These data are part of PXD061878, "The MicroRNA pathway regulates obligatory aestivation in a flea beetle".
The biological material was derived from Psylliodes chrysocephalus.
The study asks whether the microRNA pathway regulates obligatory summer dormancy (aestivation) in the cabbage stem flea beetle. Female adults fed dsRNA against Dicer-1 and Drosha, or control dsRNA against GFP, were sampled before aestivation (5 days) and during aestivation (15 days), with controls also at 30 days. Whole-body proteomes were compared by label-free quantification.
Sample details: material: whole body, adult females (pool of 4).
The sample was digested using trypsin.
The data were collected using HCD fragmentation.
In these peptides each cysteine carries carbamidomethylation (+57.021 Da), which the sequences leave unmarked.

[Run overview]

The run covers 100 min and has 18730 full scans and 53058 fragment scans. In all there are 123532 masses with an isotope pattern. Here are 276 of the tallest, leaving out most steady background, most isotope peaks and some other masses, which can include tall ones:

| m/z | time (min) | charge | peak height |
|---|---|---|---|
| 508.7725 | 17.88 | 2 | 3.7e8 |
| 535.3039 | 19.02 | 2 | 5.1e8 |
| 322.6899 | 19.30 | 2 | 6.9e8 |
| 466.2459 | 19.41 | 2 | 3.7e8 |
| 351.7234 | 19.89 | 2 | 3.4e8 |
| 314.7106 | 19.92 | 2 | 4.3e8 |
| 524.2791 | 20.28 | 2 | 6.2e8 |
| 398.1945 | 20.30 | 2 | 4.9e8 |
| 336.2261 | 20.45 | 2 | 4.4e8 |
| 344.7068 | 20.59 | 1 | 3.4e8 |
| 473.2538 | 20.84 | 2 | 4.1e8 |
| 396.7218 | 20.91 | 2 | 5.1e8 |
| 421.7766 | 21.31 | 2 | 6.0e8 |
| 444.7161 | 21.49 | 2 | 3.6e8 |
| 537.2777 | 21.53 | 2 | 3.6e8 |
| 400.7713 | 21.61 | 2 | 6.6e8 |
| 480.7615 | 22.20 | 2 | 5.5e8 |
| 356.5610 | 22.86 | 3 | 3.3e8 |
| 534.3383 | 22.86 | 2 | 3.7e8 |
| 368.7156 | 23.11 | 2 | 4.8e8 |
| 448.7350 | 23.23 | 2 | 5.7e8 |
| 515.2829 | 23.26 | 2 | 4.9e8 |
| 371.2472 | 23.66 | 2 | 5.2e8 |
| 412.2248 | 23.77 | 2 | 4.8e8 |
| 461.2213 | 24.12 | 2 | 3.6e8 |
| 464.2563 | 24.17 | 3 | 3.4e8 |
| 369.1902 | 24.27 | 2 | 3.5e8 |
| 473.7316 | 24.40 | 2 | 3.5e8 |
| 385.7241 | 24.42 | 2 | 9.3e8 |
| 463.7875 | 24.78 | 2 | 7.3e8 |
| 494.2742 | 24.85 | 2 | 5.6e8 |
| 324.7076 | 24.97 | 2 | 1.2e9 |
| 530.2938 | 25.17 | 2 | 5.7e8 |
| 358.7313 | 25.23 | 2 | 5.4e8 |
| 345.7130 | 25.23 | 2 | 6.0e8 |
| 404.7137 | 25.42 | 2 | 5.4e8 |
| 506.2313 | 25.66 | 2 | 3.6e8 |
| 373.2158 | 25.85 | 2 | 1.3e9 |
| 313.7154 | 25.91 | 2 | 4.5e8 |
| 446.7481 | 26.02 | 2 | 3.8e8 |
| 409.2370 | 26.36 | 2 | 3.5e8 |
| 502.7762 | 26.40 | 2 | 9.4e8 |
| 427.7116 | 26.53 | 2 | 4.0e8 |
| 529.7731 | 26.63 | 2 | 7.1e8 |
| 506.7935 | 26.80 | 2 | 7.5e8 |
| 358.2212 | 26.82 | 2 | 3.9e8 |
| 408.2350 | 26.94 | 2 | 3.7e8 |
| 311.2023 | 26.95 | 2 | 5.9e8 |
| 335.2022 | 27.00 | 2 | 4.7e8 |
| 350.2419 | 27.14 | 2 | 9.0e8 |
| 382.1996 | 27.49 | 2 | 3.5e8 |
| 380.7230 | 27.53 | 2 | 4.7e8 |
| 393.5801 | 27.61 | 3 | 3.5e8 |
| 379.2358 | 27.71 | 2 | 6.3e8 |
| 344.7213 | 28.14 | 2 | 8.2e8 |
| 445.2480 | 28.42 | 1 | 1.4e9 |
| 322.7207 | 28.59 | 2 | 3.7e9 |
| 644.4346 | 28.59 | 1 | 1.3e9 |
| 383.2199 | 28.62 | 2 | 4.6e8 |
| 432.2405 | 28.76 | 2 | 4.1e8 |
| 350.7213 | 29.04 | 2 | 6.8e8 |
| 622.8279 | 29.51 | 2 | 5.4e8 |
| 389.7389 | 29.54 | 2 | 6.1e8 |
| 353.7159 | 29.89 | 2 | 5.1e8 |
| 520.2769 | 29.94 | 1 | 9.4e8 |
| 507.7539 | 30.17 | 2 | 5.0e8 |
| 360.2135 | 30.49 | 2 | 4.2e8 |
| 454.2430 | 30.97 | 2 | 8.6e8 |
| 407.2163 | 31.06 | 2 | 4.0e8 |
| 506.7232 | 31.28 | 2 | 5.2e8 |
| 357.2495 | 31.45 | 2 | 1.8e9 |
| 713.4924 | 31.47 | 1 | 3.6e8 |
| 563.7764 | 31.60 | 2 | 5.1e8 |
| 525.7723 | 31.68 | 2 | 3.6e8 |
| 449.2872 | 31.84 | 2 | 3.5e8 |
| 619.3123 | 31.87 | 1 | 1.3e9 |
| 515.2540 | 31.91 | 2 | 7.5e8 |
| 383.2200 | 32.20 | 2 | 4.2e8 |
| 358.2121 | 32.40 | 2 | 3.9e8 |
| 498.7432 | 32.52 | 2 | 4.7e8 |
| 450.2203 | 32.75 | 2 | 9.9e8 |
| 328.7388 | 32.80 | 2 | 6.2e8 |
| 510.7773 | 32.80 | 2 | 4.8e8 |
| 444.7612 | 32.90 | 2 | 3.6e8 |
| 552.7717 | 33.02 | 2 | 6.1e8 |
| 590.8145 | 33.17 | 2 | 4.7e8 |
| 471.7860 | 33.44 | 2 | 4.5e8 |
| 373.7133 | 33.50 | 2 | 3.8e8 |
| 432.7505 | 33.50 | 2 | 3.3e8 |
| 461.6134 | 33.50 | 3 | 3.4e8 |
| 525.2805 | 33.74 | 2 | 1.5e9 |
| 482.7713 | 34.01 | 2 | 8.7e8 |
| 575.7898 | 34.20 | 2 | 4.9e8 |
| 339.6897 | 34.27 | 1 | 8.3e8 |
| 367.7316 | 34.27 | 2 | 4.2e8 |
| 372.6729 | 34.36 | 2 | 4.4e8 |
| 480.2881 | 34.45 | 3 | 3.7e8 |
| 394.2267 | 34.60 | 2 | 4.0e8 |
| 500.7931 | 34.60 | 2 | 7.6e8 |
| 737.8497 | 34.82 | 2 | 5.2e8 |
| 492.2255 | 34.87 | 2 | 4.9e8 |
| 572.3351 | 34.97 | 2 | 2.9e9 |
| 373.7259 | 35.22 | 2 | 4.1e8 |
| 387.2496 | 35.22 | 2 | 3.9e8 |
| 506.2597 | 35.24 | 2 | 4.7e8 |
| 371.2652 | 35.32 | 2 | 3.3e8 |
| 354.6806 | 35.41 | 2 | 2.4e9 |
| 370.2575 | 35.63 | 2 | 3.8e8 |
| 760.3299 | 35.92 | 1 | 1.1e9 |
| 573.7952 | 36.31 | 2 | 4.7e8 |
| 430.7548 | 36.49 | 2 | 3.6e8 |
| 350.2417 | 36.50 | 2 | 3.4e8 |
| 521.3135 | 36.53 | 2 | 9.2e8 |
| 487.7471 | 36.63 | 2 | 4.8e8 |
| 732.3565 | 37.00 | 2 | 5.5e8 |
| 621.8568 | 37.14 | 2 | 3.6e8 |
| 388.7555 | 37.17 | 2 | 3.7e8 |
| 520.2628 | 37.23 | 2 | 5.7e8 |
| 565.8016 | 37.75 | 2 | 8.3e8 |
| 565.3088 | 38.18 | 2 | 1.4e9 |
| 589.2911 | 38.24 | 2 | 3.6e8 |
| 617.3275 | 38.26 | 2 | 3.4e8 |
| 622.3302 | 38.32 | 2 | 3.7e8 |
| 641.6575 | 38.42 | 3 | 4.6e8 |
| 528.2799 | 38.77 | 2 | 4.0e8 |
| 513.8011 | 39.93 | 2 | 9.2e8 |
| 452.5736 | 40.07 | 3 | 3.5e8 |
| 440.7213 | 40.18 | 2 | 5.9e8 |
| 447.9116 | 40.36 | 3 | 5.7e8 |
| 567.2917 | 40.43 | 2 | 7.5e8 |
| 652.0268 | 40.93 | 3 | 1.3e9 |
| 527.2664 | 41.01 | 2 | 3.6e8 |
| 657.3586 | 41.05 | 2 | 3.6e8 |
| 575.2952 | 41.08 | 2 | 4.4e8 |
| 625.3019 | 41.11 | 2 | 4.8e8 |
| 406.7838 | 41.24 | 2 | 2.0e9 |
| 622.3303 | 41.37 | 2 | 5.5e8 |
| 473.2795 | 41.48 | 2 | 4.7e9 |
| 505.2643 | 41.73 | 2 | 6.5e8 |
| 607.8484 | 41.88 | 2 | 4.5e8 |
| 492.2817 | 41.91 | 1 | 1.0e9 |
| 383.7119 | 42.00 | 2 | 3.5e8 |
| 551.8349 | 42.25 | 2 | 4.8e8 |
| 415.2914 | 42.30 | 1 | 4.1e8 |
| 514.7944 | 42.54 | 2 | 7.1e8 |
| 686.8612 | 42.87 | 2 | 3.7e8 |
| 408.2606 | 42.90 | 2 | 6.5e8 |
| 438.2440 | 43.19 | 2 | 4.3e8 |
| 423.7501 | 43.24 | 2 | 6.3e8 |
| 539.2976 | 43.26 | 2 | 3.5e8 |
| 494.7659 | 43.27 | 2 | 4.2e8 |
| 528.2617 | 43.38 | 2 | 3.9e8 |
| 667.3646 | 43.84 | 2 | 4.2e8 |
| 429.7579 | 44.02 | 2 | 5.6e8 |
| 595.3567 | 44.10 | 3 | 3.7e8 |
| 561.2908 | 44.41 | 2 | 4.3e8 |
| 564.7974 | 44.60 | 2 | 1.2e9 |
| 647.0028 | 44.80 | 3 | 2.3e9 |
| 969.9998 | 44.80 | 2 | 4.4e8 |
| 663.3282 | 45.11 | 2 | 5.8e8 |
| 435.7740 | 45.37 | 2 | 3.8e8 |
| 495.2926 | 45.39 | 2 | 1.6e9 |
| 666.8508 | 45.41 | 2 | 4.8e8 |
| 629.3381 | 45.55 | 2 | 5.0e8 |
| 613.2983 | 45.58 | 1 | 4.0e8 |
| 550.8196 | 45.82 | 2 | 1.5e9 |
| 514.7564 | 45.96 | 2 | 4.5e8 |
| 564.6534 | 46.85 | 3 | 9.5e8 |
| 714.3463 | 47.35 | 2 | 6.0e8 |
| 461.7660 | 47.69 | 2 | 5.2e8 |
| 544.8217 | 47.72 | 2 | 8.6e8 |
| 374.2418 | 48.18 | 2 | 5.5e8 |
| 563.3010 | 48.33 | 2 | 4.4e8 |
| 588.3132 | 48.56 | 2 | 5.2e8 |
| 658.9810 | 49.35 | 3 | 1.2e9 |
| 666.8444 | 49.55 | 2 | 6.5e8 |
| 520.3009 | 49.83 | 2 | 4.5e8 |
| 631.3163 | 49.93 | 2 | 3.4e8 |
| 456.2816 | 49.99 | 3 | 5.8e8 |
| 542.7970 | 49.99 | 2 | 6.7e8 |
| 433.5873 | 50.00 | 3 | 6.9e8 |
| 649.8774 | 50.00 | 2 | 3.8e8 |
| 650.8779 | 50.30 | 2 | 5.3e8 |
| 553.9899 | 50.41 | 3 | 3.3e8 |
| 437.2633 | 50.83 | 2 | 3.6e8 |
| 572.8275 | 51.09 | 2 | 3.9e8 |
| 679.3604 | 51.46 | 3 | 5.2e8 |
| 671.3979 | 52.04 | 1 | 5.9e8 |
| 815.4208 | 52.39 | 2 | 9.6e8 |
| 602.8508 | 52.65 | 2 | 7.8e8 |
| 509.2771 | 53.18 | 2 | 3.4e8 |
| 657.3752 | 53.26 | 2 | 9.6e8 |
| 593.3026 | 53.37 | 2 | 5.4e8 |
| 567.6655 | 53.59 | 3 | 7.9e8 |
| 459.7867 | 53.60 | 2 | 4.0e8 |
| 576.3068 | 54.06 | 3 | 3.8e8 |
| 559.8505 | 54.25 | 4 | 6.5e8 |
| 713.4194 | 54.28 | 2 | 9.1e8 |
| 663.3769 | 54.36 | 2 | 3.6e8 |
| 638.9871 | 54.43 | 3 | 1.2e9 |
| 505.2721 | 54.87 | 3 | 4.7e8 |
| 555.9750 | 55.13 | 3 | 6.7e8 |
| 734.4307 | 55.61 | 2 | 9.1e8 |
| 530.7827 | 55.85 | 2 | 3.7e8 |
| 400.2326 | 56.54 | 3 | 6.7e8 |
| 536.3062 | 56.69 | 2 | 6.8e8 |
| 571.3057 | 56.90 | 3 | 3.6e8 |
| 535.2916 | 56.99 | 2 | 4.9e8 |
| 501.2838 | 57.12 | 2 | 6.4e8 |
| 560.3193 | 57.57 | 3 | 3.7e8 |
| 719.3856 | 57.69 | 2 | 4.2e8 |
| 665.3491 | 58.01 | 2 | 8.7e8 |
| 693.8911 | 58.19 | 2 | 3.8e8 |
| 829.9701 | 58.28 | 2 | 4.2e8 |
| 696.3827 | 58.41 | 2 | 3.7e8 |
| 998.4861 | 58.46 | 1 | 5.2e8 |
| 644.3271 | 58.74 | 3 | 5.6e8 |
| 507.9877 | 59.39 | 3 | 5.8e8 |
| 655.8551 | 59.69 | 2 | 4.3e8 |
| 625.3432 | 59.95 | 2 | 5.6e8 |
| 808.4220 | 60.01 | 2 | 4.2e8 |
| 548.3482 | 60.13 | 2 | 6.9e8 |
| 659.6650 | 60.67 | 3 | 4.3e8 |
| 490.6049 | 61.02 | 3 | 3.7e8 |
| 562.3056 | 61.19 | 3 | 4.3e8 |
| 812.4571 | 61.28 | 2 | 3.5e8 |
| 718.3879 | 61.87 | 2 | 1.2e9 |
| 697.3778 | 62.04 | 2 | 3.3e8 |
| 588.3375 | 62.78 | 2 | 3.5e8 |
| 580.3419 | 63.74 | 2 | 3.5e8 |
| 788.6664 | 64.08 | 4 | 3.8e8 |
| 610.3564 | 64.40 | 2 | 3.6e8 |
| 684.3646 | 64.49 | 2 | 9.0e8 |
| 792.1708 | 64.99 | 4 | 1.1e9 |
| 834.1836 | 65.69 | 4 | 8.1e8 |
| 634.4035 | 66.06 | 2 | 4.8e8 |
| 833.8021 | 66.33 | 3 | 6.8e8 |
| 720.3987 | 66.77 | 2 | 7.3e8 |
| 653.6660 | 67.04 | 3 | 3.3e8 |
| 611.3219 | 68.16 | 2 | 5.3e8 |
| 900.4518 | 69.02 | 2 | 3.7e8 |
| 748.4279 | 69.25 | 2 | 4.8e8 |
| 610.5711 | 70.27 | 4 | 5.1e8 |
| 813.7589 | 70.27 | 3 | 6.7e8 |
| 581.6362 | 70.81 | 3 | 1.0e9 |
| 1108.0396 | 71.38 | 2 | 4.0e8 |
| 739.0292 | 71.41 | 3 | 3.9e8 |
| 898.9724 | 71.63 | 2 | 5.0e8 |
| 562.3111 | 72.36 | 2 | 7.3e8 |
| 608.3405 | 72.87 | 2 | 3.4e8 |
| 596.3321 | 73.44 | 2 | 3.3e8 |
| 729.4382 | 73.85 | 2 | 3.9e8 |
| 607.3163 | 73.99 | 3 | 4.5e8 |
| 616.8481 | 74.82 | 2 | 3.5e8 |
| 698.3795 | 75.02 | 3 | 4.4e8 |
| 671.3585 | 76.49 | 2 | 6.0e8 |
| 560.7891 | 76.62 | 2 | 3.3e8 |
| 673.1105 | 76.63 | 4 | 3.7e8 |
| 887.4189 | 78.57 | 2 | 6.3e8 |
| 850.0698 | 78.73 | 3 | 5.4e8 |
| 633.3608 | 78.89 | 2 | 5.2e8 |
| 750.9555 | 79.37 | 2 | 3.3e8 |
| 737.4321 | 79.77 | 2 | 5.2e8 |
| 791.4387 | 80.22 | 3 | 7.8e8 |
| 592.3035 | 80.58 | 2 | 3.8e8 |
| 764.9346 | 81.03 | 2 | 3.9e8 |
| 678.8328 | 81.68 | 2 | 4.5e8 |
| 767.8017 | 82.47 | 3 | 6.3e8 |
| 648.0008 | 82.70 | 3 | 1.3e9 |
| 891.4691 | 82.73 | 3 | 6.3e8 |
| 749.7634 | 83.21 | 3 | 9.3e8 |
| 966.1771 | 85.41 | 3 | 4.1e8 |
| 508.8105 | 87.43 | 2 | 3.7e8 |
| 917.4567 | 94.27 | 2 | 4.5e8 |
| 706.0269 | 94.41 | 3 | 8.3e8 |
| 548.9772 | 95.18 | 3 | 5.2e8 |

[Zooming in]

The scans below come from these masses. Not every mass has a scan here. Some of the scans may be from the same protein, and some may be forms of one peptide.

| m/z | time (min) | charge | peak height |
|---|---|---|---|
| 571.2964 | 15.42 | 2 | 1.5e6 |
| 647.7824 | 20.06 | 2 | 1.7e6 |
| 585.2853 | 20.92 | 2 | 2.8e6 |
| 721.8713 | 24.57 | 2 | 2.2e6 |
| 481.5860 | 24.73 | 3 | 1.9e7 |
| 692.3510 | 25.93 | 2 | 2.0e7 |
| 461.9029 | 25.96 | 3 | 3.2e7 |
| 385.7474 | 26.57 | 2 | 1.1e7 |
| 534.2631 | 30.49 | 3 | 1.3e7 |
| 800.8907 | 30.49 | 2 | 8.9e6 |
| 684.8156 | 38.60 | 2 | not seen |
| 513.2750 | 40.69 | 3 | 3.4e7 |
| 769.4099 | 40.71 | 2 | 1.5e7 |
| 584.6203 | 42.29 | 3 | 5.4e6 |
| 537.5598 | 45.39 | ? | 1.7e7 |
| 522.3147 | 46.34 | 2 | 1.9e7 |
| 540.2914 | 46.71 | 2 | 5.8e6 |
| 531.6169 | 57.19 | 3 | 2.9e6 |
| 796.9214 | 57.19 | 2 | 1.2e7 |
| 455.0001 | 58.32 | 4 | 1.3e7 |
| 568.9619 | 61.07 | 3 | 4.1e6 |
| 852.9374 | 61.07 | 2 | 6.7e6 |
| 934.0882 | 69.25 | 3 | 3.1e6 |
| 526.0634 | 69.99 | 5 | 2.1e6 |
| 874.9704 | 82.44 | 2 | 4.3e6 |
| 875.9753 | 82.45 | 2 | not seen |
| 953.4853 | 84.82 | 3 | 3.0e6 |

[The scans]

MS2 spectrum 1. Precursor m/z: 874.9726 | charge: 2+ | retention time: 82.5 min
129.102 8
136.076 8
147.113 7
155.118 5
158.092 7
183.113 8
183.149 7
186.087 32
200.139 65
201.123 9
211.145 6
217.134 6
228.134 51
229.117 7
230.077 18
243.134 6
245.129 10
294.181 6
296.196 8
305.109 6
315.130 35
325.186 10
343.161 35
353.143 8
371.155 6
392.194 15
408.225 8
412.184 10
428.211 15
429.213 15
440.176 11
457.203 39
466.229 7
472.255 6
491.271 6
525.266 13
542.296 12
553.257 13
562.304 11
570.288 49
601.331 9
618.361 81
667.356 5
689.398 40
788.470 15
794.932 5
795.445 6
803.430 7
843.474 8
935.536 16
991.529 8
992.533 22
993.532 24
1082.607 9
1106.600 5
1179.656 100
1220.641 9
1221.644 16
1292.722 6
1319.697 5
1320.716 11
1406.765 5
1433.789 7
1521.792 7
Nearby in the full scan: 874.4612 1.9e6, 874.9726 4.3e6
Assignments:
147.113  y1
294.181  y2
408.225  y3
618.361  y5
689.398  y6
788.470  y7
935.536  y8
1082.607  y9
1179.656  y10
228.134  b2
343.161  b3
457.203  b4
570.288  b5
129.102  y1-H2O
601.331  y5-NH3
440.176  b4-NH3
553.257  b5-NH3
200.139  a2
542.296  a5
183.149  int LP-CO
201.123  int ID-CO
211.145  int LP
217.134  int PF-CO
229.117  int ID
230.077  int DN
245.129  int PF
325.186  int NLP
392.194  int PFF
472.255  int NLPF
562.304  int PFFVA
Suggested sequence: NIDNLPFFVAPLNFK
Estimated confidence: secure
From: Uncharacterized protein (PSYICH_LOCUS11291, A0A9P0CXQ8)

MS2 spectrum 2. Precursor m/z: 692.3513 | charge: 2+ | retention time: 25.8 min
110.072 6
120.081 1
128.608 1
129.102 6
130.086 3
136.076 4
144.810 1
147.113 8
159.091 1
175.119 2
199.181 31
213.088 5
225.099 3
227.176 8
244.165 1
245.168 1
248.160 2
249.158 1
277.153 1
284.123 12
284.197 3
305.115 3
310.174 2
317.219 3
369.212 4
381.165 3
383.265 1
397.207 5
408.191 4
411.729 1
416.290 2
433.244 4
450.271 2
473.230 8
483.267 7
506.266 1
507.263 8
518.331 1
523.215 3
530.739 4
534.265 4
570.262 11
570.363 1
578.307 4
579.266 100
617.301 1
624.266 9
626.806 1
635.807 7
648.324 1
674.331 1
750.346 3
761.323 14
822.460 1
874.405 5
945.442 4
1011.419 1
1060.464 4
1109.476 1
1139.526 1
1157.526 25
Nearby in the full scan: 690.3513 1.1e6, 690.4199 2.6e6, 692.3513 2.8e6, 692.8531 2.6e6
Assignments:
147.113  y1
248.160  y2
408.191  y3
523.215  y4
624.266  y5
761.323  y6
381.165  y6 2+
874.405  y7
945.442  y8
473.230  y8 2+
1060.464  y9
530.739  y9 2+
1157.526  y10
579.266  y10 2+
635.807  y11 2+
227.176  b2
129.102  y1-H2O
130.086  y1-NH3
1139.526  y10-H2O
570.262  y10-H2O 2+
626.806  y11-H2O 2+
199.181  a2
213.088  int PD
284.123  int PDA
397.207  int LPDA
534.265  int PDALH
110.072  immonium H
Suggested sequence: LLPDALHTDCTK
Estimated confidence: secure
From: Uncharacterized protein (PSYICH_LOCUS5071, A0A9P0CP93)

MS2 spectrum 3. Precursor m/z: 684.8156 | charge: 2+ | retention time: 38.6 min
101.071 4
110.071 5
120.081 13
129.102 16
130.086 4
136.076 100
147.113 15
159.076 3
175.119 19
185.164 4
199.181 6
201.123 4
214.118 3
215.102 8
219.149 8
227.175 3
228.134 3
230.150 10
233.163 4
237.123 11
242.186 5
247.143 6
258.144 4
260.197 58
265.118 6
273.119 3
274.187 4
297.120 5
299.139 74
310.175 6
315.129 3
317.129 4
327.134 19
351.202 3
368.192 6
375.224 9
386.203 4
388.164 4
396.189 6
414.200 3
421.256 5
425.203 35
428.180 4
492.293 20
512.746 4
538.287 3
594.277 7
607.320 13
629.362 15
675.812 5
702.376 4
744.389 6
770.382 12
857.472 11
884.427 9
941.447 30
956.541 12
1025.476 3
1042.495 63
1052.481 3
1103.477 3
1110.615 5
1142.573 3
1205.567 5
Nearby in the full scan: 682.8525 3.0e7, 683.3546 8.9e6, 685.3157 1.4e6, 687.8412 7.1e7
Assignments:
175.119  y1
274.187  y2
421.256  y3
492.293  y4
607.320  y5
770.382  y6
884.427  y7
941.447  y8
1042.495  y9
1205.567  y10
327.134  b2
428.180  b3
1025.476  y9-NH3
512.746  y9-H2O 2+
594.277  y10-H2O 2+
299.139  a2
675.812  precursor-H2O 2+
159.076  int TG
219.149  int FV-CO
237.123  int YT-CO
247.143  int FV
265.118  int YT
273.119  int TGN
120.081  immonium F
136.076  immonium Y
Suggested sequence: YYTGNYDAFVR
Estimated confidence: secure
From: ATP-binding cassette sub-family F member 2 (PSYICH_LOCUS14820, A0A9P0GHY1)

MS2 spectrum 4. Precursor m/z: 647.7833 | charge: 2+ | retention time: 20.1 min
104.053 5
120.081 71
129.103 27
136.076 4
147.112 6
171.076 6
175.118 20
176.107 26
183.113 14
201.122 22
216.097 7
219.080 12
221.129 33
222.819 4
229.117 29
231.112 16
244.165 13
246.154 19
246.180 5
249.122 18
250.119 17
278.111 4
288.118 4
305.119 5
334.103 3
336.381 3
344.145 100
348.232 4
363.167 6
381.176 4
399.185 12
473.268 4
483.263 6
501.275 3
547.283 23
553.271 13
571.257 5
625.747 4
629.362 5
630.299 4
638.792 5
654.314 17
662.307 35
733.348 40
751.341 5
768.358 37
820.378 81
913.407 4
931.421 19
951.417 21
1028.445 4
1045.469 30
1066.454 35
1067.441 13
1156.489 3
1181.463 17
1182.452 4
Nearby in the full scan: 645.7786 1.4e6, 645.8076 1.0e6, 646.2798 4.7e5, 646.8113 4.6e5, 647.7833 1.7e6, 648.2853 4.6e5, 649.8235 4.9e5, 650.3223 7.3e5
Assignments:
175.118  y1
246.154  y2
547.283  y5
662.307  y6
733.348  y7
820.378  y8
951.417  y9
1066.454  y10
1181.463  y11
229.117  b2
344.145  b3
201.122  a2
219.080  int MS
288.118  int ADT
334.103  int DMS
104.053  immonium M
Suggested sequence: LDDMSADTAEAR
Estimated confidence: secure
From: ATP-binding cassette sub-family F member 2 (PSYICH_LOCUS14820, A0A9P0GHY1)

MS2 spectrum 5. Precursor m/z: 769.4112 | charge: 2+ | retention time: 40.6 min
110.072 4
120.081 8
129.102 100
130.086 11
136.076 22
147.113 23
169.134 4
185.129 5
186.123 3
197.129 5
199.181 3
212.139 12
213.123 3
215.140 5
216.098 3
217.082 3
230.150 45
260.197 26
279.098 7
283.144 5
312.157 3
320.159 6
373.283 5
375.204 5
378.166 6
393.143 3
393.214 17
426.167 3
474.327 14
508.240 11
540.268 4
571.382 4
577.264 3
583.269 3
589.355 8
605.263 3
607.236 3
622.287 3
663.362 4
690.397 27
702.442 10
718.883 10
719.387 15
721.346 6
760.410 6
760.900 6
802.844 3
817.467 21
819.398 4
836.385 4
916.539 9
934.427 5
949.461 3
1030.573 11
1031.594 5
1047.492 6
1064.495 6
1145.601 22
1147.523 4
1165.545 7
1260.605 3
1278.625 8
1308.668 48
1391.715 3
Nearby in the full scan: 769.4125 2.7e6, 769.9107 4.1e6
Assignments:
147.113  y1
260.197  y2
373.283  y3
474.327  y4
589.355  y5
702.442  y6
817.467  y7
916.539  y8
1030.573  y9
1145.601  y10
1308.668  y11
718.883  y12 2+
230.150  b2
393.214  b3
508.240  b4
622.287  b5
721.346  b6
836.385  b7
949.461  b8
1064.495  b9
1165.545  b10
583.269  b10 2+
1278.625  b11
1391.715  b12
129.102  y1-H2O
130.086  y1-NH3
212.139  b2-H2O
213.123  b2-NH3
375.204  b3-H2O
605.263  b5-NH3
1147.523  b10-H2O
1260.605  b11-H2O
760.410  precursor-H2O 2+
760.900  precursor-NH3 2+
197.129  int TI-H2O
215.140  int TI
217.082  int DT
279.098  int YD
393.143  int YDN
136.076  immonium Y
719.387  y12 2+ isotope
Suggested sequence: TKYDNVDIDTIIK
Estimated confidence: secure
From: Uncharacterized protein (PSYICH_LOCUS5071, A0A9P0CP93)

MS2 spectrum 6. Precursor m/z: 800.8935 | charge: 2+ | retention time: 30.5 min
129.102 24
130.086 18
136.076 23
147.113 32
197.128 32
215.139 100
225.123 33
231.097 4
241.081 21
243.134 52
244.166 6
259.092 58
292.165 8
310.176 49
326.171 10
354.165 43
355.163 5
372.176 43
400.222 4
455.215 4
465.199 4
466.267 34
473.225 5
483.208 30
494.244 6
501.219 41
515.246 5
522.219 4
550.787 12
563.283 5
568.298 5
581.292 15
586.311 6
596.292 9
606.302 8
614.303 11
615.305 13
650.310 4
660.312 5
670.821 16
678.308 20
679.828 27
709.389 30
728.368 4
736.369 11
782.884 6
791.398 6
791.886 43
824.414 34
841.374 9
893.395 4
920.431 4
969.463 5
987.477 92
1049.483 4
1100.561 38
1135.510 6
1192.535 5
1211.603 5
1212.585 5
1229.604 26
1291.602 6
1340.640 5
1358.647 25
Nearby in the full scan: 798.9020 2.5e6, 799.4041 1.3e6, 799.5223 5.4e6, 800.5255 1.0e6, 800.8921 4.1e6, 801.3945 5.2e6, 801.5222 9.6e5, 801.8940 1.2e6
Assignments:
147.113  y1
310.176  y2
466.267  y4
581.292  y5
709.389  y6
824.414  y7
987.477  y8
494.244  y8 2+
1100.561  y9
550.787  y9 2+
1229.604  y10
615.305  y10 2+
1358.647  y11
679.828  y11 2+
736.369  y12 2+
243.134  b2
372.176  b3
501.219  b4
614.303  b5
1135.510  b9
1192.535  b10
1291.602  b11
129.102  y1-H2O
130.086  y1-NH3
292.165  y2-H2O
563.283  y5-H2O
969.463  y8-H2O
1211.603  y10-H2O
1212.585  y10-NH3
606.302  y10-H2O 2+
1340.640  y11-H2O
670.821  y11-H2O 2+
225.123  b2-H2O
354.165  b3-H2O
483.208  b4-H2O
596.292  b5-H2O
215.139  a2
473.225  a4
586.311  a5
791.886  precursor-H2O 2+
231.097  int EE-CO
241.081  int EE-H2O
259.092  int EE
400.222  int KDGV
522.219  int YDKD
136.076  immonium Y
Suggested sequence: ELEEIYDKDGVYK
Estimated confidence: secure
From: Uncharacterized protein (PSYICH_LOCUS5071, A0A9P0CP93)

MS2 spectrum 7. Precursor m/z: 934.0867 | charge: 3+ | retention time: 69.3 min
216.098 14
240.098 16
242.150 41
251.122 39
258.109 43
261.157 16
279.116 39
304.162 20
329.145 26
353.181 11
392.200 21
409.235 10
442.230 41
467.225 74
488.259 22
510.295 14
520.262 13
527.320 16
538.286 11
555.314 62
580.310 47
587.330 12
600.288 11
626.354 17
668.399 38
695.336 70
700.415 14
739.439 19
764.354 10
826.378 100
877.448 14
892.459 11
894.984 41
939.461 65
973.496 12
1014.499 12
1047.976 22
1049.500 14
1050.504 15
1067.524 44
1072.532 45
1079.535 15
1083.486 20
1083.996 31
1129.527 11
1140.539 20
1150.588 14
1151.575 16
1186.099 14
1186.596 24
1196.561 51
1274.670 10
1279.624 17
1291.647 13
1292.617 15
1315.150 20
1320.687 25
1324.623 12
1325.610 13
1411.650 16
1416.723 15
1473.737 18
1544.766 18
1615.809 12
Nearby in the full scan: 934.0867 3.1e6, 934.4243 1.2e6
Assignments:
304.162  y2
467.225  y3
580.310  y4
695.336  y5
826.378  y6
939.461  y7
1067.524  y8
1196.561  y9
1324.623  y10
1411.650  y11
442.230  b4
555.314  b5
668.399  b6
739.439  b7
538.286  b5-NH3
527.320  a5
216.098  int SQ
240.098  int EQ-H2O
242.150  int QL
258.109  int EQ
329.145  int AEQ
Suggested sequence: LAEQLIACEDDESQEQLMDIYER via the M+2 peak
Estimated confidence: secure
From: ATP-binding cassette sub-family F member 2 (PSYICH_LOCUS14820, A0A9P0GHY1)

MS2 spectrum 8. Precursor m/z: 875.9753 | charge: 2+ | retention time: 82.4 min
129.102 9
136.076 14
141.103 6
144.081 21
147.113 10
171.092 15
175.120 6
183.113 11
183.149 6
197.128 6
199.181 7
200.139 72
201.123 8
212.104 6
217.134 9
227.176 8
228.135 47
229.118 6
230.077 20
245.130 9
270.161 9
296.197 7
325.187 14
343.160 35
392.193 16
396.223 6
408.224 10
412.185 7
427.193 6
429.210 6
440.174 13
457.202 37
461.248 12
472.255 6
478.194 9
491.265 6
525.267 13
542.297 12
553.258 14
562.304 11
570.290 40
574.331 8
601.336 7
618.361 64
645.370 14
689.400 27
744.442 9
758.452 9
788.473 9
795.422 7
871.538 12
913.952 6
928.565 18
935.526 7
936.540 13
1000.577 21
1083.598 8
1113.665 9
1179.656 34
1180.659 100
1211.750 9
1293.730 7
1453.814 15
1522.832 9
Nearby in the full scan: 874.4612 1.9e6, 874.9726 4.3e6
Assignments:
147.113  y1
408.224  y3
618.361  y5
689.400  y6
788.473  y7
935.526  y8
1179.656  y10
228.135  b2
343.160  b3
457.202  b4
570.290  b5
129.102  y1-H2O
601.336  y5-NH3
440.174  b4-NH3
553.258  b5-NH3
200.139  a2
429.210  a4
542.297  a5
201.123  int ID-CO
217.134  int PF-CO
229.118  int ID
230.077  int DN
245.130  int PF
325.187  int NLP
396.223  int APLN
472.255  int NLPF
491.265  int PFFV
562.304  int PFFVA
1180.659  y10 isotope
Suggested sequence: NIDNLPFFVAPLNFK via the M+2 peak
Estimated confidence: secure
From: Uncharacterized protein (PSYICH_LOCUS11291, A0A9P0CXQ8)

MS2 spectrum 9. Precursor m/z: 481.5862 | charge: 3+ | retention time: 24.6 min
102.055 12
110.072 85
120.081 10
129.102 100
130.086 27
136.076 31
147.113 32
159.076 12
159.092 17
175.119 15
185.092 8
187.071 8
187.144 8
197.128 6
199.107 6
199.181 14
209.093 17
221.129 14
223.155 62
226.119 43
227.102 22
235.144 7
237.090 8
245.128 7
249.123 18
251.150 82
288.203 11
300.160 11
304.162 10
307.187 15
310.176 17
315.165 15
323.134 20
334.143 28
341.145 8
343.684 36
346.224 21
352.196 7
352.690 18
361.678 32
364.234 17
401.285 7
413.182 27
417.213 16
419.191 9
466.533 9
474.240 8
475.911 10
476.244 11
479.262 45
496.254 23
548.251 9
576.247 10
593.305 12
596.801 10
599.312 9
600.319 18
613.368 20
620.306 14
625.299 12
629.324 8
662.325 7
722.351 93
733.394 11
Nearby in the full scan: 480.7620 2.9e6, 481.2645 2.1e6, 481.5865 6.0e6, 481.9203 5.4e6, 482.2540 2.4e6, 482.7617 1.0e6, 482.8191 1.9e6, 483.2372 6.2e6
Assignments:
147.113  y1
310.176  y2
496.254  y3
625.299  y4
722.351  y5
361.678  y5 2+
596.801  y9 2+
251.150  b2
364.234  b3
479.262  b4
593.305  b5
129.102  y1-H2O
130.086  y1-NH3
417.213  y6-NH3 2+
346.224  b3-H2O
352.196  b6-H2O 2+
352.690  b6-NH3 2+
223.155  a2
475.911  precursor-NH3 3+
199.107  int PE-CO
209.093  int PE-H2O
227.102  int PE
413.182  int PEW
576.247  int PEWY
102.055  immonium E
110.072  immonium H
136.076  immonium Y
159.092  immonium W
476.244  precursor-NH3 3+ isotope
Suggested sequence: HLIDNKPEWYK
Estimated confidence: secure
From: Uncharacterized protein (PSYICH_LOCUS5071, A0A9P0CP93)

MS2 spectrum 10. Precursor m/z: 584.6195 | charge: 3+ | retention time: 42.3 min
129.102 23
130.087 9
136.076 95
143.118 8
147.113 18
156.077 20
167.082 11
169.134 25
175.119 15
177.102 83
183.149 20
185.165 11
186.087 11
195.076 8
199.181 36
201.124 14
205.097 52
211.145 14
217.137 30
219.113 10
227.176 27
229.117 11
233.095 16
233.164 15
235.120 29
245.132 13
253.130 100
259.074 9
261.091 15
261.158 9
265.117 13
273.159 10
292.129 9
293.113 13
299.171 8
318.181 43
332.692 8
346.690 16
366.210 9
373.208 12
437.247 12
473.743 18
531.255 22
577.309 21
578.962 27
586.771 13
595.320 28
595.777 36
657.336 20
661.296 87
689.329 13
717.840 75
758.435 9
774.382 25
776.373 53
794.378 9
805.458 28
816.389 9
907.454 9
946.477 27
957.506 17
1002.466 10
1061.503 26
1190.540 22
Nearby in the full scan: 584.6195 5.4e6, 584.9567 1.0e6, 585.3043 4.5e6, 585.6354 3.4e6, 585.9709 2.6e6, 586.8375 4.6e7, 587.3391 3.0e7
Assignments:
147.113  y1
373.208  y3
776.373  y6
946.477  y8
473.743  y8 2+
1061.503  y9
531.255  y9 2+
1190.540  y10
595.777  y10 2+
661.296  y11 2+
717.840  y12 2+
774.382  y13 2+
205.097  b2
318.181  b3
129.102  y1-H2O
130.087  y1-NH3
586.771  y10-H2O 2+
177.102  a2
199.181  int IL-CO
201.124  int IS
217.137  int LM-CO
227.176  int IL
233.095  int ME-CO
233.164  int FI-CO
245.132  int LM
261.091  int ME
261.158  int FI
Suggested sequence: GFILMEDGISCRPEK
Estimated confidence: secure
From: EGF-like domain-containing protein (PSYICH_LOCUS4582, A0A9P0GB86)

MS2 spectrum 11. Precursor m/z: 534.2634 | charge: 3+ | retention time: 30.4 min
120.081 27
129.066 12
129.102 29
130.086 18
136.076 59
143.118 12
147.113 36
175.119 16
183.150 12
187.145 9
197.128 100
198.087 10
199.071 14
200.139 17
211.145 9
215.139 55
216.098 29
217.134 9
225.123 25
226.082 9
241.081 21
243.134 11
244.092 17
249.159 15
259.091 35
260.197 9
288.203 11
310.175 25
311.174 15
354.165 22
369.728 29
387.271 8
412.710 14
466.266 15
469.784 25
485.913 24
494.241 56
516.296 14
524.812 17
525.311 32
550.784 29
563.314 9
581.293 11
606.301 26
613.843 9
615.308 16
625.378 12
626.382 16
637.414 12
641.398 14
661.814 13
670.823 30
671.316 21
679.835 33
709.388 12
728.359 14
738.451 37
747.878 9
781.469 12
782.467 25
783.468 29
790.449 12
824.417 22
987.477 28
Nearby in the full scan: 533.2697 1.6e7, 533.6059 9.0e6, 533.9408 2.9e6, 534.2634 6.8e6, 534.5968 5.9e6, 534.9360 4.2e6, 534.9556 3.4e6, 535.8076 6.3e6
The same neutral mass as scan 6, at another charge and at about the same time. The peaks in common include that scan's y5, y6, y7, y8, y8 2+, y9 2+, y10 2+ and y11 2+.
Assignments:
147.113  y1
310.175  y2
466.266  y4
581.293  y5
709.388  y6
824.417  y7
412.710  y7 2+
987.477  y8
494.241  y8 2+
550.784  y9 2+
615.308  y10 2+
679.835  y11 2+
243.134  b2
129.102  y1-H2O
130.086  y1-NH3
606.301  y10-H2O 2+
670.823  y11-H2O 2+
671.316  y11-NH3 2+
225.123  b2-H2O
354.165  b3-H2O
215.139  a2
241.081  int EE-H2O
259.091  int EE
136.076  immonium Y
Suggested sequence: ELEEIYDKDGVYK
Estimated confidence: secure
From: Uncharacterized protein (PSYICH_LOCUS5071, A0A9P0CP93)

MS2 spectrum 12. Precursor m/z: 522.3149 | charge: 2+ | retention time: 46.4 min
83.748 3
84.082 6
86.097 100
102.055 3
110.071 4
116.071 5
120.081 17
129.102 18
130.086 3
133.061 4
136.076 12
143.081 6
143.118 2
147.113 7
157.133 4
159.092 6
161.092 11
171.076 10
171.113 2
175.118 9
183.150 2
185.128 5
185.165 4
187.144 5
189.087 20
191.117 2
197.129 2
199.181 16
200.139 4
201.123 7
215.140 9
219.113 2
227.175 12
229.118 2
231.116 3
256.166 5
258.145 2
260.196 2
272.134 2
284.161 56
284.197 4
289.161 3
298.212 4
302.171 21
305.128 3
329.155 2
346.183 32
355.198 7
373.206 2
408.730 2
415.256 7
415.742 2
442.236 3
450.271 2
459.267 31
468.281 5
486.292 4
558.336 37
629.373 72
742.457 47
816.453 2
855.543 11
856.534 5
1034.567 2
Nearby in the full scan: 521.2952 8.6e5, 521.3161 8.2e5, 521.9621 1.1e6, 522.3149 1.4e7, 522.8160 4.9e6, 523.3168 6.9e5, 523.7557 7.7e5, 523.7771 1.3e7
Assignments:
175.118  y1
289.161  y2
346.183  y3
459.267  y4
558.336  y5
629.373  y6
742.457  y7
855.543  y8
189.087  b2
302.171  b3
415.256  b4
486.292  b5
272.134  y2-NH3
329.155  y3-NH3
442.236  y4-NH3
171.076  b2-H2O
284.161  b3-H2O
468.281  b5-H2O
161.092  a2
143.118  int AV-CO
157.133  int LA-CO
171.113  int AV
185.128  int LA
187.144  int TI-CO
197.129  int TI-H2O
199.181  int IL-CO
215.140  int TI
227.175  int IL
284.197  int LAV
298.212  int ILA
86.097  immonium L/I
Suggested sequence: STILAVLGNR
Estimated confidence: secure
From: ATP-binding cassette sub-family F member 2 (PSYICH_LOCUS14820, A0A9P0GHY1)

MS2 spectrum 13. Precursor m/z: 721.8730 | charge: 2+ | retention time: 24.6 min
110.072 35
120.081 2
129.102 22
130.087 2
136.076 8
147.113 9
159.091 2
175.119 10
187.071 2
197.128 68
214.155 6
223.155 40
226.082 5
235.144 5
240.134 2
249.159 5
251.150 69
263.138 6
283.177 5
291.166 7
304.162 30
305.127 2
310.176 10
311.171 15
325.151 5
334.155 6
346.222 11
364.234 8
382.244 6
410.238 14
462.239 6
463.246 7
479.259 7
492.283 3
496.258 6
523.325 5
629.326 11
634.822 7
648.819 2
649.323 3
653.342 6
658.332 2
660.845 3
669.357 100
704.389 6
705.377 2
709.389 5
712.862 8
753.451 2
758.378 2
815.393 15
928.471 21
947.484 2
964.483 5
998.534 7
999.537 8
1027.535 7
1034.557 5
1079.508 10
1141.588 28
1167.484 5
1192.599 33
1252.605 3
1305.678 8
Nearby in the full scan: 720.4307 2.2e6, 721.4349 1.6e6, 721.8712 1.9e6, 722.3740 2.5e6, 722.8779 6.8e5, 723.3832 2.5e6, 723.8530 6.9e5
Same neutral mass as scan 9, in a different charge state and at about the same time. Shared peaks include scan 9's b2, b3, b4, y1, y2 and y3.
Assignments:
147.113  y1
310.176  y2
496.258  y3
964.483  y7
1079.508  y8
1192.599  y9
1305.678  y10
653.342  y10 2+
251.150  b2
364.234  b3
479.259  b4
947.484  b8
648.819  b10 2+
129.102  y1-H2O
130.087  y1-NH3
346.222  b3-H2O
223.155  a2
712.862  precursor-H2O 2+
110.072  immonium H
136.076  immonium Y
159.091  immonium W
649.323  b10 2+ isotope
Suggested sequence: HLIDNKPEWYK
Estimated confidence: secure
From: Uncharacterized protein (PSYICH_LOCUS5071, A0A9P0CP93)

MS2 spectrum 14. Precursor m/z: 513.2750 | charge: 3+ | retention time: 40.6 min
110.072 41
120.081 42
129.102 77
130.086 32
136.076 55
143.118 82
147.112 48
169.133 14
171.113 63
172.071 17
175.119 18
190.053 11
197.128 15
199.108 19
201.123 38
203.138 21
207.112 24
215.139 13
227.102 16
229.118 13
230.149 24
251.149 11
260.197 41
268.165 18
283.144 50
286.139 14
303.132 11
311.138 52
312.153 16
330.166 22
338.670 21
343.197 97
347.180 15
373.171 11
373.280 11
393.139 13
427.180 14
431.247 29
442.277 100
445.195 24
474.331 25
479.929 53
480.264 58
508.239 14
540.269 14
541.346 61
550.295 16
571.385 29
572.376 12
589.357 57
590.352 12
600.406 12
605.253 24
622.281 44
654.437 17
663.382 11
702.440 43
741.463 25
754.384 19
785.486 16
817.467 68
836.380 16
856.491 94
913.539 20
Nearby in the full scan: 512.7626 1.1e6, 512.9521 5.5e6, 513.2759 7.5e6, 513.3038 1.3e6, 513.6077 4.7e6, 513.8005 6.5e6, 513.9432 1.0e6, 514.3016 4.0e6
The same neutral mass as scan 5, at another charge and at about the same time. Recurring here: that scan's b7, y1, y2, y3, y4, y5, y6 and y7.
Assignments:
147.112  y1
260.197  y2
373.280  y3
474.331  y4
589.357  y5
702.440  y6
817.467  y7
230.149  b2
508.239  b4
622.281  b5
836.380  b7
129.102  y1-H2O
130.086  y1-NH3
605.253  b5-NH3
303.132  b5-NH3 2+
312.153  int IDT-H2O
330.166  int IDT
393.139  int YDN
445.195  int DIDT
136.076  immonium Y
Suggested sequence: TKYDNVDIDTIIK
Estimated confidence: secure
From: Uncharacterized protein (PSYICH_LOCUS5071, A0A9P0CP93)

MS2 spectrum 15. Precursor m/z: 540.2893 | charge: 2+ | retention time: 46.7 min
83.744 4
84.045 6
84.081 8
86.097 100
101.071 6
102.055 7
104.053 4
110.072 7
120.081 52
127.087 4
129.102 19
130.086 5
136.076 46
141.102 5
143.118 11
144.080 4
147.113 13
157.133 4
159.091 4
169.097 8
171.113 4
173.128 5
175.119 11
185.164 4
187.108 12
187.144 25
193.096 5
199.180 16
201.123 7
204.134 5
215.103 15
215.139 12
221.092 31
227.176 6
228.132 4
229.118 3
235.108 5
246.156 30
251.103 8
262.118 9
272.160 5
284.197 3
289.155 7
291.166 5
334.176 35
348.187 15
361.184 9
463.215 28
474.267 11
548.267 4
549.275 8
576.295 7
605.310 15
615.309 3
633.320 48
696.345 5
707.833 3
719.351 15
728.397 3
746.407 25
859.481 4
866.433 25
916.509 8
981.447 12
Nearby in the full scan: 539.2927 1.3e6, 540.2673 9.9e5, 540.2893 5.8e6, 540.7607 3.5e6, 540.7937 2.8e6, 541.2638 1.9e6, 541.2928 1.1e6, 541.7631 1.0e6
Assignments:
147.113  y1
204.134  y2
291.166  y3
348.187  y4
463.215  y5
576.295  y6
633.320  y7
746.407  y8
859.481  y9
916.509  y10
221.092  b2
334.176  b3
129.102  y1-H2O
130.086  y1-NH3
187.108  y2-NH3
615.309  y7-H2O
728.397  y8-H2O
193.096  a2
143.118  int GL-CO
171.113  int GL
199.180  int LL-CO
201.123  int LN(deam)-CO
227.176  int LL
229.118  int LN(deam)
284.197  int GLL
84.081  immonium K-NH3
86.097  immonium L/I
136.076  immonium Y
Suggested sequence: YGLLGLN(deam)GSGK
Estimated confidence: secure
From: ATP-binding cassette sub-family F member 2 (PSYICH_LOCUS14820, A0A9P0GHY1)

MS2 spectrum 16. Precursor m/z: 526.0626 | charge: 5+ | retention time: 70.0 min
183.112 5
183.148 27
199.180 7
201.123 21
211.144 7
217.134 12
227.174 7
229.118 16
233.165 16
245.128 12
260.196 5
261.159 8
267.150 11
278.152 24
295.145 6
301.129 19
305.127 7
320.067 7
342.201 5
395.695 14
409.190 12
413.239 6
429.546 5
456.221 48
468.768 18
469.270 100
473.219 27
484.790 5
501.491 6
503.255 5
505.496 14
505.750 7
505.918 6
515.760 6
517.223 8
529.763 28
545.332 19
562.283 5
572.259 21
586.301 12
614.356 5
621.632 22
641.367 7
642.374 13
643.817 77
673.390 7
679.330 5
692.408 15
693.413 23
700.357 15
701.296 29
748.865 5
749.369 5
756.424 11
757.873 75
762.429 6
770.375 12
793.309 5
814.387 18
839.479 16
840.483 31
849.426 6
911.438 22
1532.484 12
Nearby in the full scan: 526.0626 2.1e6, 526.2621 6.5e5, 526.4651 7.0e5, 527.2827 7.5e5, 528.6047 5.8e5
Assignments:
278.152  y2
409.190  y3
572.259  y4
701.296  y5
814.387  y6
911.438  y7
456.221  y7 2+
301.129  b2
679.330  b5
473.219  b7 2+
529.763  b8 2+
586.301  b9 2+
643.817  b10 2+
429.546  b10 3+
700.357  b11 2+
757.873  b12 2+
748.865  b12-H2O 2+
849.426  b14-NH3 2+
183.112  int LS-H2O
183.148  int PL-CO
199.180  int LL-CO
201.123  int LS
211.144  int PL
227.174  int LL
229.118  int LD
342.201  int LLD
749.369  b12-H2O 2+ isotope
Suggested sequence: YHQHLHELLDLDLSPLEYMMK via the M+1 peak
Estimated confidence: secure
From: ATP-binding cassette sub-family F member 2 (PSYICH_LOCUS14820, A0A9P0GHY1)

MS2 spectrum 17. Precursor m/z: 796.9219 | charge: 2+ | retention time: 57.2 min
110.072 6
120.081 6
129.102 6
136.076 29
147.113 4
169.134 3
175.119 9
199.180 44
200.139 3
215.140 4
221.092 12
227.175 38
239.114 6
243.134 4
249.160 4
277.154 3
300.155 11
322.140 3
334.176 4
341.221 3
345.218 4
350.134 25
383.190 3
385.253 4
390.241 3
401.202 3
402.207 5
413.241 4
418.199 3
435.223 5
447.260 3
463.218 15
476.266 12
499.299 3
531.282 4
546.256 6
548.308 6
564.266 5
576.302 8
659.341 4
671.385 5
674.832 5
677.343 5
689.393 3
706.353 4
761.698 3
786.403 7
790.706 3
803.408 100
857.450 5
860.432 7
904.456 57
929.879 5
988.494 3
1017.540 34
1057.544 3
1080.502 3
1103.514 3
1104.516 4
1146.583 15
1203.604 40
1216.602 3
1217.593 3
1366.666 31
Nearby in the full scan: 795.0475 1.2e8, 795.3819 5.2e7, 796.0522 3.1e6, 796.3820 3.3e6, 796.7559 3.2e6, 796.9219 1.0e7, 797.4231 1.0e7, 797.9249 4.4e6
Assignments:
175.119  y1
476.266  y4
706.353  y6
803.408  y7
402.207  y7 2+
904.456  y8
1017.540  y9
1146.583  y10
1203.604  y11
1366.666  y12
227.175  b2
390.241  b3
447.260  b4
576.302  b5
689.393  b6
674.832  y12-H2O 2+
199.180  a2
548.308  a5
215.140  int LT
221.092  int YG
243.134  int EL
249.160  int LY-CO
277.154  int LY
300.155  int GEL
334.176  int LYG
350.134  int YGE
401.202  int GELT
413.241  int LTPT
463.218  int LYGE
136.076  immonium Y
Suggested sequence: LLYGELTPTEGMIR
Estimated confidence: secure
From: ATP-binding cassette sub-family F member 2 (PSYICH_LOCUS14820, A0A9P0GHY1)

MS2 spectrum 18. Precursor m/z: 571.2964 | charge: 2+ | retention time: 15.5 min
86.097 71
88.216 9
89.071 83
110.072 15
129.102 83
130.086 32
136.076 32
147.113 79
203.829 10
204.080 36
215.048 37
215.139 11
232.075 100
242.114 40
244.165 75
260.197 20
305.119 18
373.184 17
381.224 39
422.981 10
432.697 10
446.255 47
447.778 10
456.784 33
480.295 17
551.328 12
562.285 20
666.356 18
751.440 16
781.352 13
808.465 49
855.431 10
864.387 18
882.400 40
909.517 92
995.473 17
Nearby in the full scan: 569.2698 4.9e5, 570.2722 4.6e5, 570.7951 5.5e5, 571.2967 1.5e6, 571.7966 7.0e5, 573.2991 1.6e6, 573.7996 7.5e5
Assignments:
147.113  y1
244.165  y2
381.224  y3
480.295  y4
551.328  y5
751.440  y7
808.465  y8
909.517  y9
232.075  b2
129.102  y1-H2O
130.086  y1-NH3
446.255  y9-H2O 2+
204.080  a2
562.285  precursor-NH3 2+
86.097  immonium L/I
110.072  immonium H
Suggested sequence: ACTGSLAVHPK via the M+1 peak
Estimated confidence: secure
From: ATP-binding cassette sub-family F member 2 (PSYICH_LOCUS14820, A0A9P0GHY1)

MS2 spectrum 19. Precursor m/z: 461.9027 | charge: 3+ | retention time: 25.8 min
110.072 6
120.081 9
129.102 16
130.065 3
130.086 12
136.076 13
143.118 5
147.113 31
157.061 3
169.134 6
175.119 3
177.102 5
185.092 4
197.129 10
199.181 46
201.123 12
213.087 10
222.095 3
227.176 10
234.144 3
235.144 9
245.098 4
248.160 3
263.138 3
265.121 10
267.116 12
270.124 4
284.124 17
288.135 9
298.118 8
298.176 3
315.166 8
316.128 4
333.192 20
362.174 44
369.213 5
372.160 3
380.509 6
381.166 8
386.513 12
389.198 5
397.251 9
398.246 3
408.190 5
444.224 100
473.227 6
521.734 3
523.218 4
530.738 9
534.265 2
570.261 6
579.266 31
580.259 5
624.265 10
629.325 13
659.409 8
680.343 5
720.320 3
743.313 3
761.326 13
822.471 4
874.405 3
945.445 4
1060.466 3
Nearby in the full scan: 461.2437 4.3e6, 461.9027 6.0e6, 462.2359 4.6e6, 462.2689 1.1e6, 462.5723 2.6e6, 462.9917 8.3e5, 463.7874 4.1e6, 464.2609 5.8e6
Same neutral mass as scan 2, at another charge and at about the same time. Recurring here: that scan's y6, y6 2+, y7, y8, y8 2+, y9, y9 2+ and y10 2+.
Assignments:
147.113  y1
248.160  y2
408.190  y3
523.218  y4
624.265  y5
761.326  y6
381.166  y6 2+
874.405  y7
945.445  y8
473.227  y8 2+
1060.466  y9
530.738  y9 2+
579.266  y10 2+
386.513  y10 3+
227.176  b2
129.102  y1-H2O
130.086  y1-NH3
743.313  y6-H2O
372.160  y6-H2O 2+
521.734  y9-H2O 2+
570.261  y10-H2O 2+
199.181  a2
284.124  int PDA
534.265  int PDALH
110.072  immonium H
Suggested sequence: LLPDALHTDCTK
Estimated confidence: secure
From: Uncharacterized protein (PSYICH_LOCUS5071, A0A9P0CP93)

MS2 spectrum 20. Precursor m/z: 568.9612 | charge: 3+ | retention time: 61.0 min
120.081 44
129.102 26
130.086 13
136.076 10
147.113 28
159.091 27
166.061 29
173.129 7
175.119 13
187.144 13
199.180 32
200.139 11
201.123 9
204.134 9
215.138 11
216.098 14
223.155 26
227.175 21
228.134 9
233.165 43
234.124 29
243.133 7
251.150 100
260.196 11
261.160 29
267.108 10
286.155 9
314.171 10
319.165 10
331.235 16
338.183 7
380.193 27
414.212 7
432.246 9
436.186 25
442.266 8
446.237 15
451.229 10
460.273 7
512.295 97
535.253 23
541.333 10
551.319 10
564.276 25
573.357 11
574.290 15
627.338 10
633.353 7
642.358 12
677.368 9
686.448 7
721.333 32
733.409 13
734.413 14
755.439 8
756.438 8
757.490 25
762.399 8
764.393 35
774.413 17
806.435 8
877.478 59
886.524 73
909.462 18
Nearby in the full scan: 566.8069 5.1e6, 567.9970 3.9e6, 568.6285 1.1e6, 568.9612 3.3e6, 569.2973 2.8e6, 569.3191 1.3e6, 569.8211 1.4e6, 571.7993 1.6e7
Assignments:
147.113  y1
436.186  y3
535.253  y4
721.333  y5
227.175  b2
442.266  b4
541.333  b5
129.102  y1-H2O
130.086  y1-NH3
199.180  a2
159.091  immonium W
Suggested sequence: LISQVAEEIWVCEK via the M+1 peak
Estimated confidence: secure
From: ATP-binding cassette sub-family F member 2 (PSYICH_LOCUS14820, A0A9P0GHY1)

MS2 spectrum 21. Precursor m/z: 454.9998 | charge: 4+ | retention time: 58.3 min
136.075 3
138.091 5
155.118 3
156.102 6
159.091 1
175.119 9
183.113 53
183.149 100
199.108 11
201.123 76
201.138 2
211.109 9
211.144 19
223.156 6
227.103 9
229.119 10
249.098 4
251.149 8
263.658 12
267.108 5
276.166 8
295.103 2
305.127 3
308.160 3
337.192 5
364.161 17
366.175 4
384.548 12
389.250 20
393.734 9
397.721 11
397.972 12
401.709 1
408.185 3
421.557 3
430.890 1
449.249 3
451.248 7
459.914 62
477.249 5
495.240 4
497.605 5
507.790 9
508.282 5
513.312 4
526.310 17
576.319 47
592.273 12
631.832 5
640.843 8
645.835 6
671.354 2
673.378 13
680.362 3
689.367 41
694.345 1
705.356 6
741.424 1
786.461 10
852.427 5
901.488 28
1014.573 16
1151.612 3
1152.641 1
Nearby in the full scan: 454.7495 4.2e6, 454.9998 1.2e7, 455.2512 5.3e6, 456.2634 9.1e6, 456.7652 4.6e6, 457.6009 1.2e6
Assignments:
175.119  y1
276.166  y2
389.250  y3
526.310  y4
263.658  y4 2+
673.378  y5
337.192  y5 2+
786.461  y6
393.734  y6 2+
901.488  y7
451.248  y7 2+
1014.573  y8
507.790  y8 2+
576.319  y9 2+
384.548  y9 3+
640.843  y10 2+
689.367  y11 2+
459.914  y11 3+
497.605  y12 3+
397.721  y13 4+
229.119  b2
401.709  b7 2+
645.835  b11 2+
631.832  y10-H2O 2+
680.362  y11-H2O 2+
211.109  b2-H2O
308.160  b3-H2O
449.249  b8-H2O 2+
201.123  a2
183.149  int PI-CO
199.108  int PE-CO
211.144  int PI
223.156  int HI-CO
227.103  int PE
249.098  int EH-H2O
251.149  int HI
267.108  int EH
364.161  int PEH
366.175  int HID
592.273  int PEHID
705.356  int PEHIDI
397.972  y13 4+ isotope
Suggested sequence: EVPIPEHIDIFHLTR via the M+1 peak
Estimated confidence: secure
From: ATP-binding cassette sub-family F member 2 (PSYICH_LOCUS14820, A0A9P0GHY1)

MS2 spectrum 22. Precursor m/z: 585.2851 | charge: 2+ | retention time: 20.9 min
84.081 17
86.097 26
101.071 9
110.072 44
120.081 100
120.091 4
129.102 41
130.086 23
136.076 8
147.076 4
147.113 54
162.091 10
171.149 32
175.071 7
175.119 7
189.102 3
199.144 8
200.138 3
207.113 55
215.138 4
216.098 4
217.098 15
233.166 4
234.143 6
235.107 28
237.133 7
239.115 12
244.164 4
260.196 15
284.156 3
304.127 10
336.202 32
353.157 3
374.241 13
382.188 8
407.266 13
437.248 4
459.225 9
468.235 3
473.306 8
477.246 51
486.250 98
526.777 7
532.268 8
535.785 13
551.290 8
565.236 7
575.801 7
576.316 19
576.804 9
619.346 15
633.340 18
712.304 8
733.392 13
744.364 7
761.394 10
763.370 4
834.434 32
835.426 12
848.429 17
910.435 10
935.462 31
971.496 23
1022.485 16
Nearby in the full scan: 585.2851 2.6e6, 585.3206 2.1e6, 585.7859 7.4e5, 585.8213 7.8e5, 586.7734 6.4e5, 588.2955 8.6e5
Assignments:
147.113  y1
260.196  y2
374.241  y3
473.306  y4
633.340  y5
761.394  y6
848.429  y7
935.462  y8
468.235  y8 2+
1022.485  y9
235.107  b2
129.102  y1-H2O
130.086  y1-NH3
744.364  y6-NH3
459.225  y8-H2O 2+
217.098  b2-H2O
304.127  b3-H2O
207.113  a2
147.076  int SS-CO
175.071  int SS
216.098  int SQ
84.081  immonium K-NH3
86.097  immonium L/I
101.071  immonium Q
120.081  immonium F
Suggested sequence: FSSSQCVNLK
Estimated confidence: secure
From: EGF-like domain-containing protein (PSYICH_LOCUS4582, A0A9P0GB86)

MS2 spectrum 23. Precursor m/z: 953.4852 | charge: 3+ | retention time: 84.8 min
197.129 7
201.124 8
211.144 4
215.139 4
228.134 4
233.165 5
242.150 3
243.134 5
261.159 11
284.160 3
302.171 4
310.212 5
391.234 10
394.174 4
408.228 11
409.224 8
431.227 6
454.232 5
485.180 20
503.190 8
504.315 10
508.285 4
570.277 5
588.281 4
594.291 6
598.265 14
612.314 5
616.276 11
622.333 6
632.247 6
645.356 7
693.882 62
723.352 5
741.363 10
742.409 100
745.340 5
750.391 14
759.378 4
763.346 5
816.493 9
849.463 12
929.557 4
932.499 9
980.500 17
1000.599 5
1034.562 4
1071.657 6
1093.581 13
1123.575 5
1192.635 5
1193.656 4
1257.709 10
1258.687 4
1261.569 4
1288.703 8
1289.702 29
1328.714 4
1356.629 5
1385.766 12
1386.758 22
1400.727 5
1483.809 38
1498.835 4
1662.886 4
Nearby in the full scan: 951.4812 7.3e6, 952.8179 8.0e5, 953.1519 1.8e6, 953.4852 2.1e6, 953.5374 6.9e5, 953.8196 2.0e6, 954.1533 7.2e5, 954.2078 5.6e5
Assignments:
409.224  y3
508.285  y4
622.333  y5
750.391  y6
849.463  y7
980.500  y8
1093.581  y9
1192.635  y10
1289.702  y11
645.356  y11 2+
1386.758  y12
693.882  y12 2+
1483.809  y13
742.409  y13 2+
1123.575  y20 2+
201.124  b2
302.171  b3
612.314  b5
759.378  b6
1261.569  b11
284.160  b3-H2O
431.227  b4-H2O
594.291  b5-H2O
741.363  b6-H2O
1356.629  b12-H2O
197.129  int PV
211.144  int IP
215.139  int TI
228.134  int VQ
310.212  int PVI
391.234  int PPPV
503.190  int PSCGT
504.315  int PPPVI
616.276  int PSCGTI
Suggested sequence: TVTFYFPSCGTIPPPVIMVQNVSFR via the M+1 peak
Estimated confidence: secure
From: ATP-binding cassette sub-family F member 2 (PSYICH_LOCUS14820, A0A9P0GHY1)

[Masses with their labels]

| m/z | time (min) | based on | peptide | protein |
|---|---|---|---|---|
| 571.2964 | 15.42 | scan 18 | ACTGSLAVHPK via the M+1 peak | ATP-binding cassette sub-family F member 2 (A0A9P0GHY1) |
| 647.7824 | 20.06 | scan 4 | LDDMSADTAEAR | ATP-binding cassette sub-family F member 2 (A0A9P0GHY1) |
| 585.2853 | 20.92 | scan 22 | FSSSQCVNLK | EGF-like domain-containing protein (A0A9P0GB86) |
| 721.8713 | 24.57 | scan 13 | HLIDNKPEWYK | Uncharacterized protein (A0A9P0CP93) |
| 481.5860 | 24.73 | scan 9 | HLIDNKPEWYK | Uncharacterized protein (A0A9P0CP93) |
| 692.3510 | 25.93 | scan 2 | LLPDALHTDCTK | Uncharacterized protein (A0A9P0CP93) |
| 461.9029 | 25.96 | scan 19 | LLPDALHTDCTK | Uncharacterized protein (A0A9P0CP93) |
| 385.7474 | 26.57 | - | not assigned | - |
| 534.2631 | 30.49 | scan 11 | ELEEIYDKDGVYK | Uncharacterized protein (A0A9P0CP93) |
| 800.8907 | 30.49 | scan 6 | ELEEIYDKDGVYK | Uncharacterized protein (A0A9P0CP93) |
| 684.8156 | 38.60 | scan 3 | YYTGNYDAFVR | ATP-binding cassette sub-family F member 2 (A0A9P0GHY1) |
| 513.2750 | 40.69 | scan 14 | TKYDNVDIDTIIK | Uncharacterized protein (A0A9P0CP93) |
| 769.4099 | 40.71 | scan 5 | TKYDNVDIDTIIK | Uncharacterized protein (A0A9P0CP93) |
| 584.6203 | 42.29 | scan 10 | GFILMEDGISCRPEK | EGF-like domain-containing protein (A0A9P0GB86) |
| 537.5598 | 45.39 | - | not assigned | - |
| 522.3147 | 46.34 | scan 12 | STILAVLGNR | ATP-binding cassette sub-family F member 2 (A0A9P0GHY1) |
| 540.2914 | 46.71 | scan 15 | YGLLGLN(deam)GSGK | ATP-binding cassette sub-family F member 2 (A0A9P0GHY1) |
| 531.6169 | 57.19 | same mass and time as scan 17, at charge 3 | LLYGELTPTEGMIR | ATP-binding cassette sub-family F member 2 (A0A9P0GHY1) |
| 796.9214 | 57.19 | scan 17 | LLYGELTPTEGMIR | ATP-binding cassette sub-family F member 2 (A0A9P0GHY1) |
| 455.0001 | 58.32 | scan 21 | EVPIPEHIDIFHLTR via the M+1 peak | ATP-binding cassette sub-family F member 2 (A0A9P0GHY1) |
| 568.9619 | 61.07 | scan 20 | LISQVAEEIWVCEK via the M+1 peak | ATP-binding cassette sub-family F member 2 (A0A9P0GHY1) |
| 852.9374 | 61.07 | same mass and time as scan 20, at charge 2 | LISQVAEEIWVCEK via the M+1 peak | ATP-binding cassette sub-family F member 2 (A0A9P0GHY1) |
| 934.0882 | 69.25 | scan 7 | LAEQLIACEDDESQEQLMDIYER via the M+2 peak | ATP-binding cassette sub-family F member 2 (A0A9P0GHY1) |
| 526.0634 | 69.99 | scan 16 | YHQHLHELLDLDLSPLEYMMK via the M+1 peak | ATP-binding cassette sub-family F member 2 (A0A9P0GHY1) |
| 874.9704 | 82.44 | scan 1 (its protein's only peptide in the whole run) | NIDNLPFFVAPLNFK | Uncharacterized protein (A0A9P0CXQ8) (rests on one peptide) |
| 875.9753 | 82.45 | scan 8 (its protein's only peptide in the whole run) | NIDNLPFFVAPLNFK via the M+2 peak | Uncharacterized protein (A0A9P0CXQ8) (rests on one peptide) |
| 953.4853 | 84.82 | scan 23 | TVTFYFPSCGTIPPPVIMVQNVSFR via the M+1 peak | ATP-binding cassette sub-family F member 2 (A0A9P0GHY1) |

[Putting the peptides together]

- Scans 2, 5, 6, 9, 11, 13, 14 and 19: 4 peptides of Uncharacterized protein (PSYICH_LOCUS5071, A0A9P0CP93). These scans cover residues 24-36, 64-75 and 90-113 of its 125 residues.
- Scans 3, 4, 7, 12, 15, 16, 17, 18, 20, 21 and 23: 11 peptides of ATP-binding cassette sub-family F member 2 (PSYICH_LOCUS14820, A0A9P0GHY1). These scans cover residues 78-88, 120-155, 181-215, 313-323, 388-412, 450-463, 473-493 and 583-596 of its 629 residues.
- Scans 10 and 22: 2 peptides of EGF-like domain-containing protein (PSYICH_LOCUS4582, A0A9P0GB86). These scans cover residues 203-217 and 870-879 of its 1157 residues.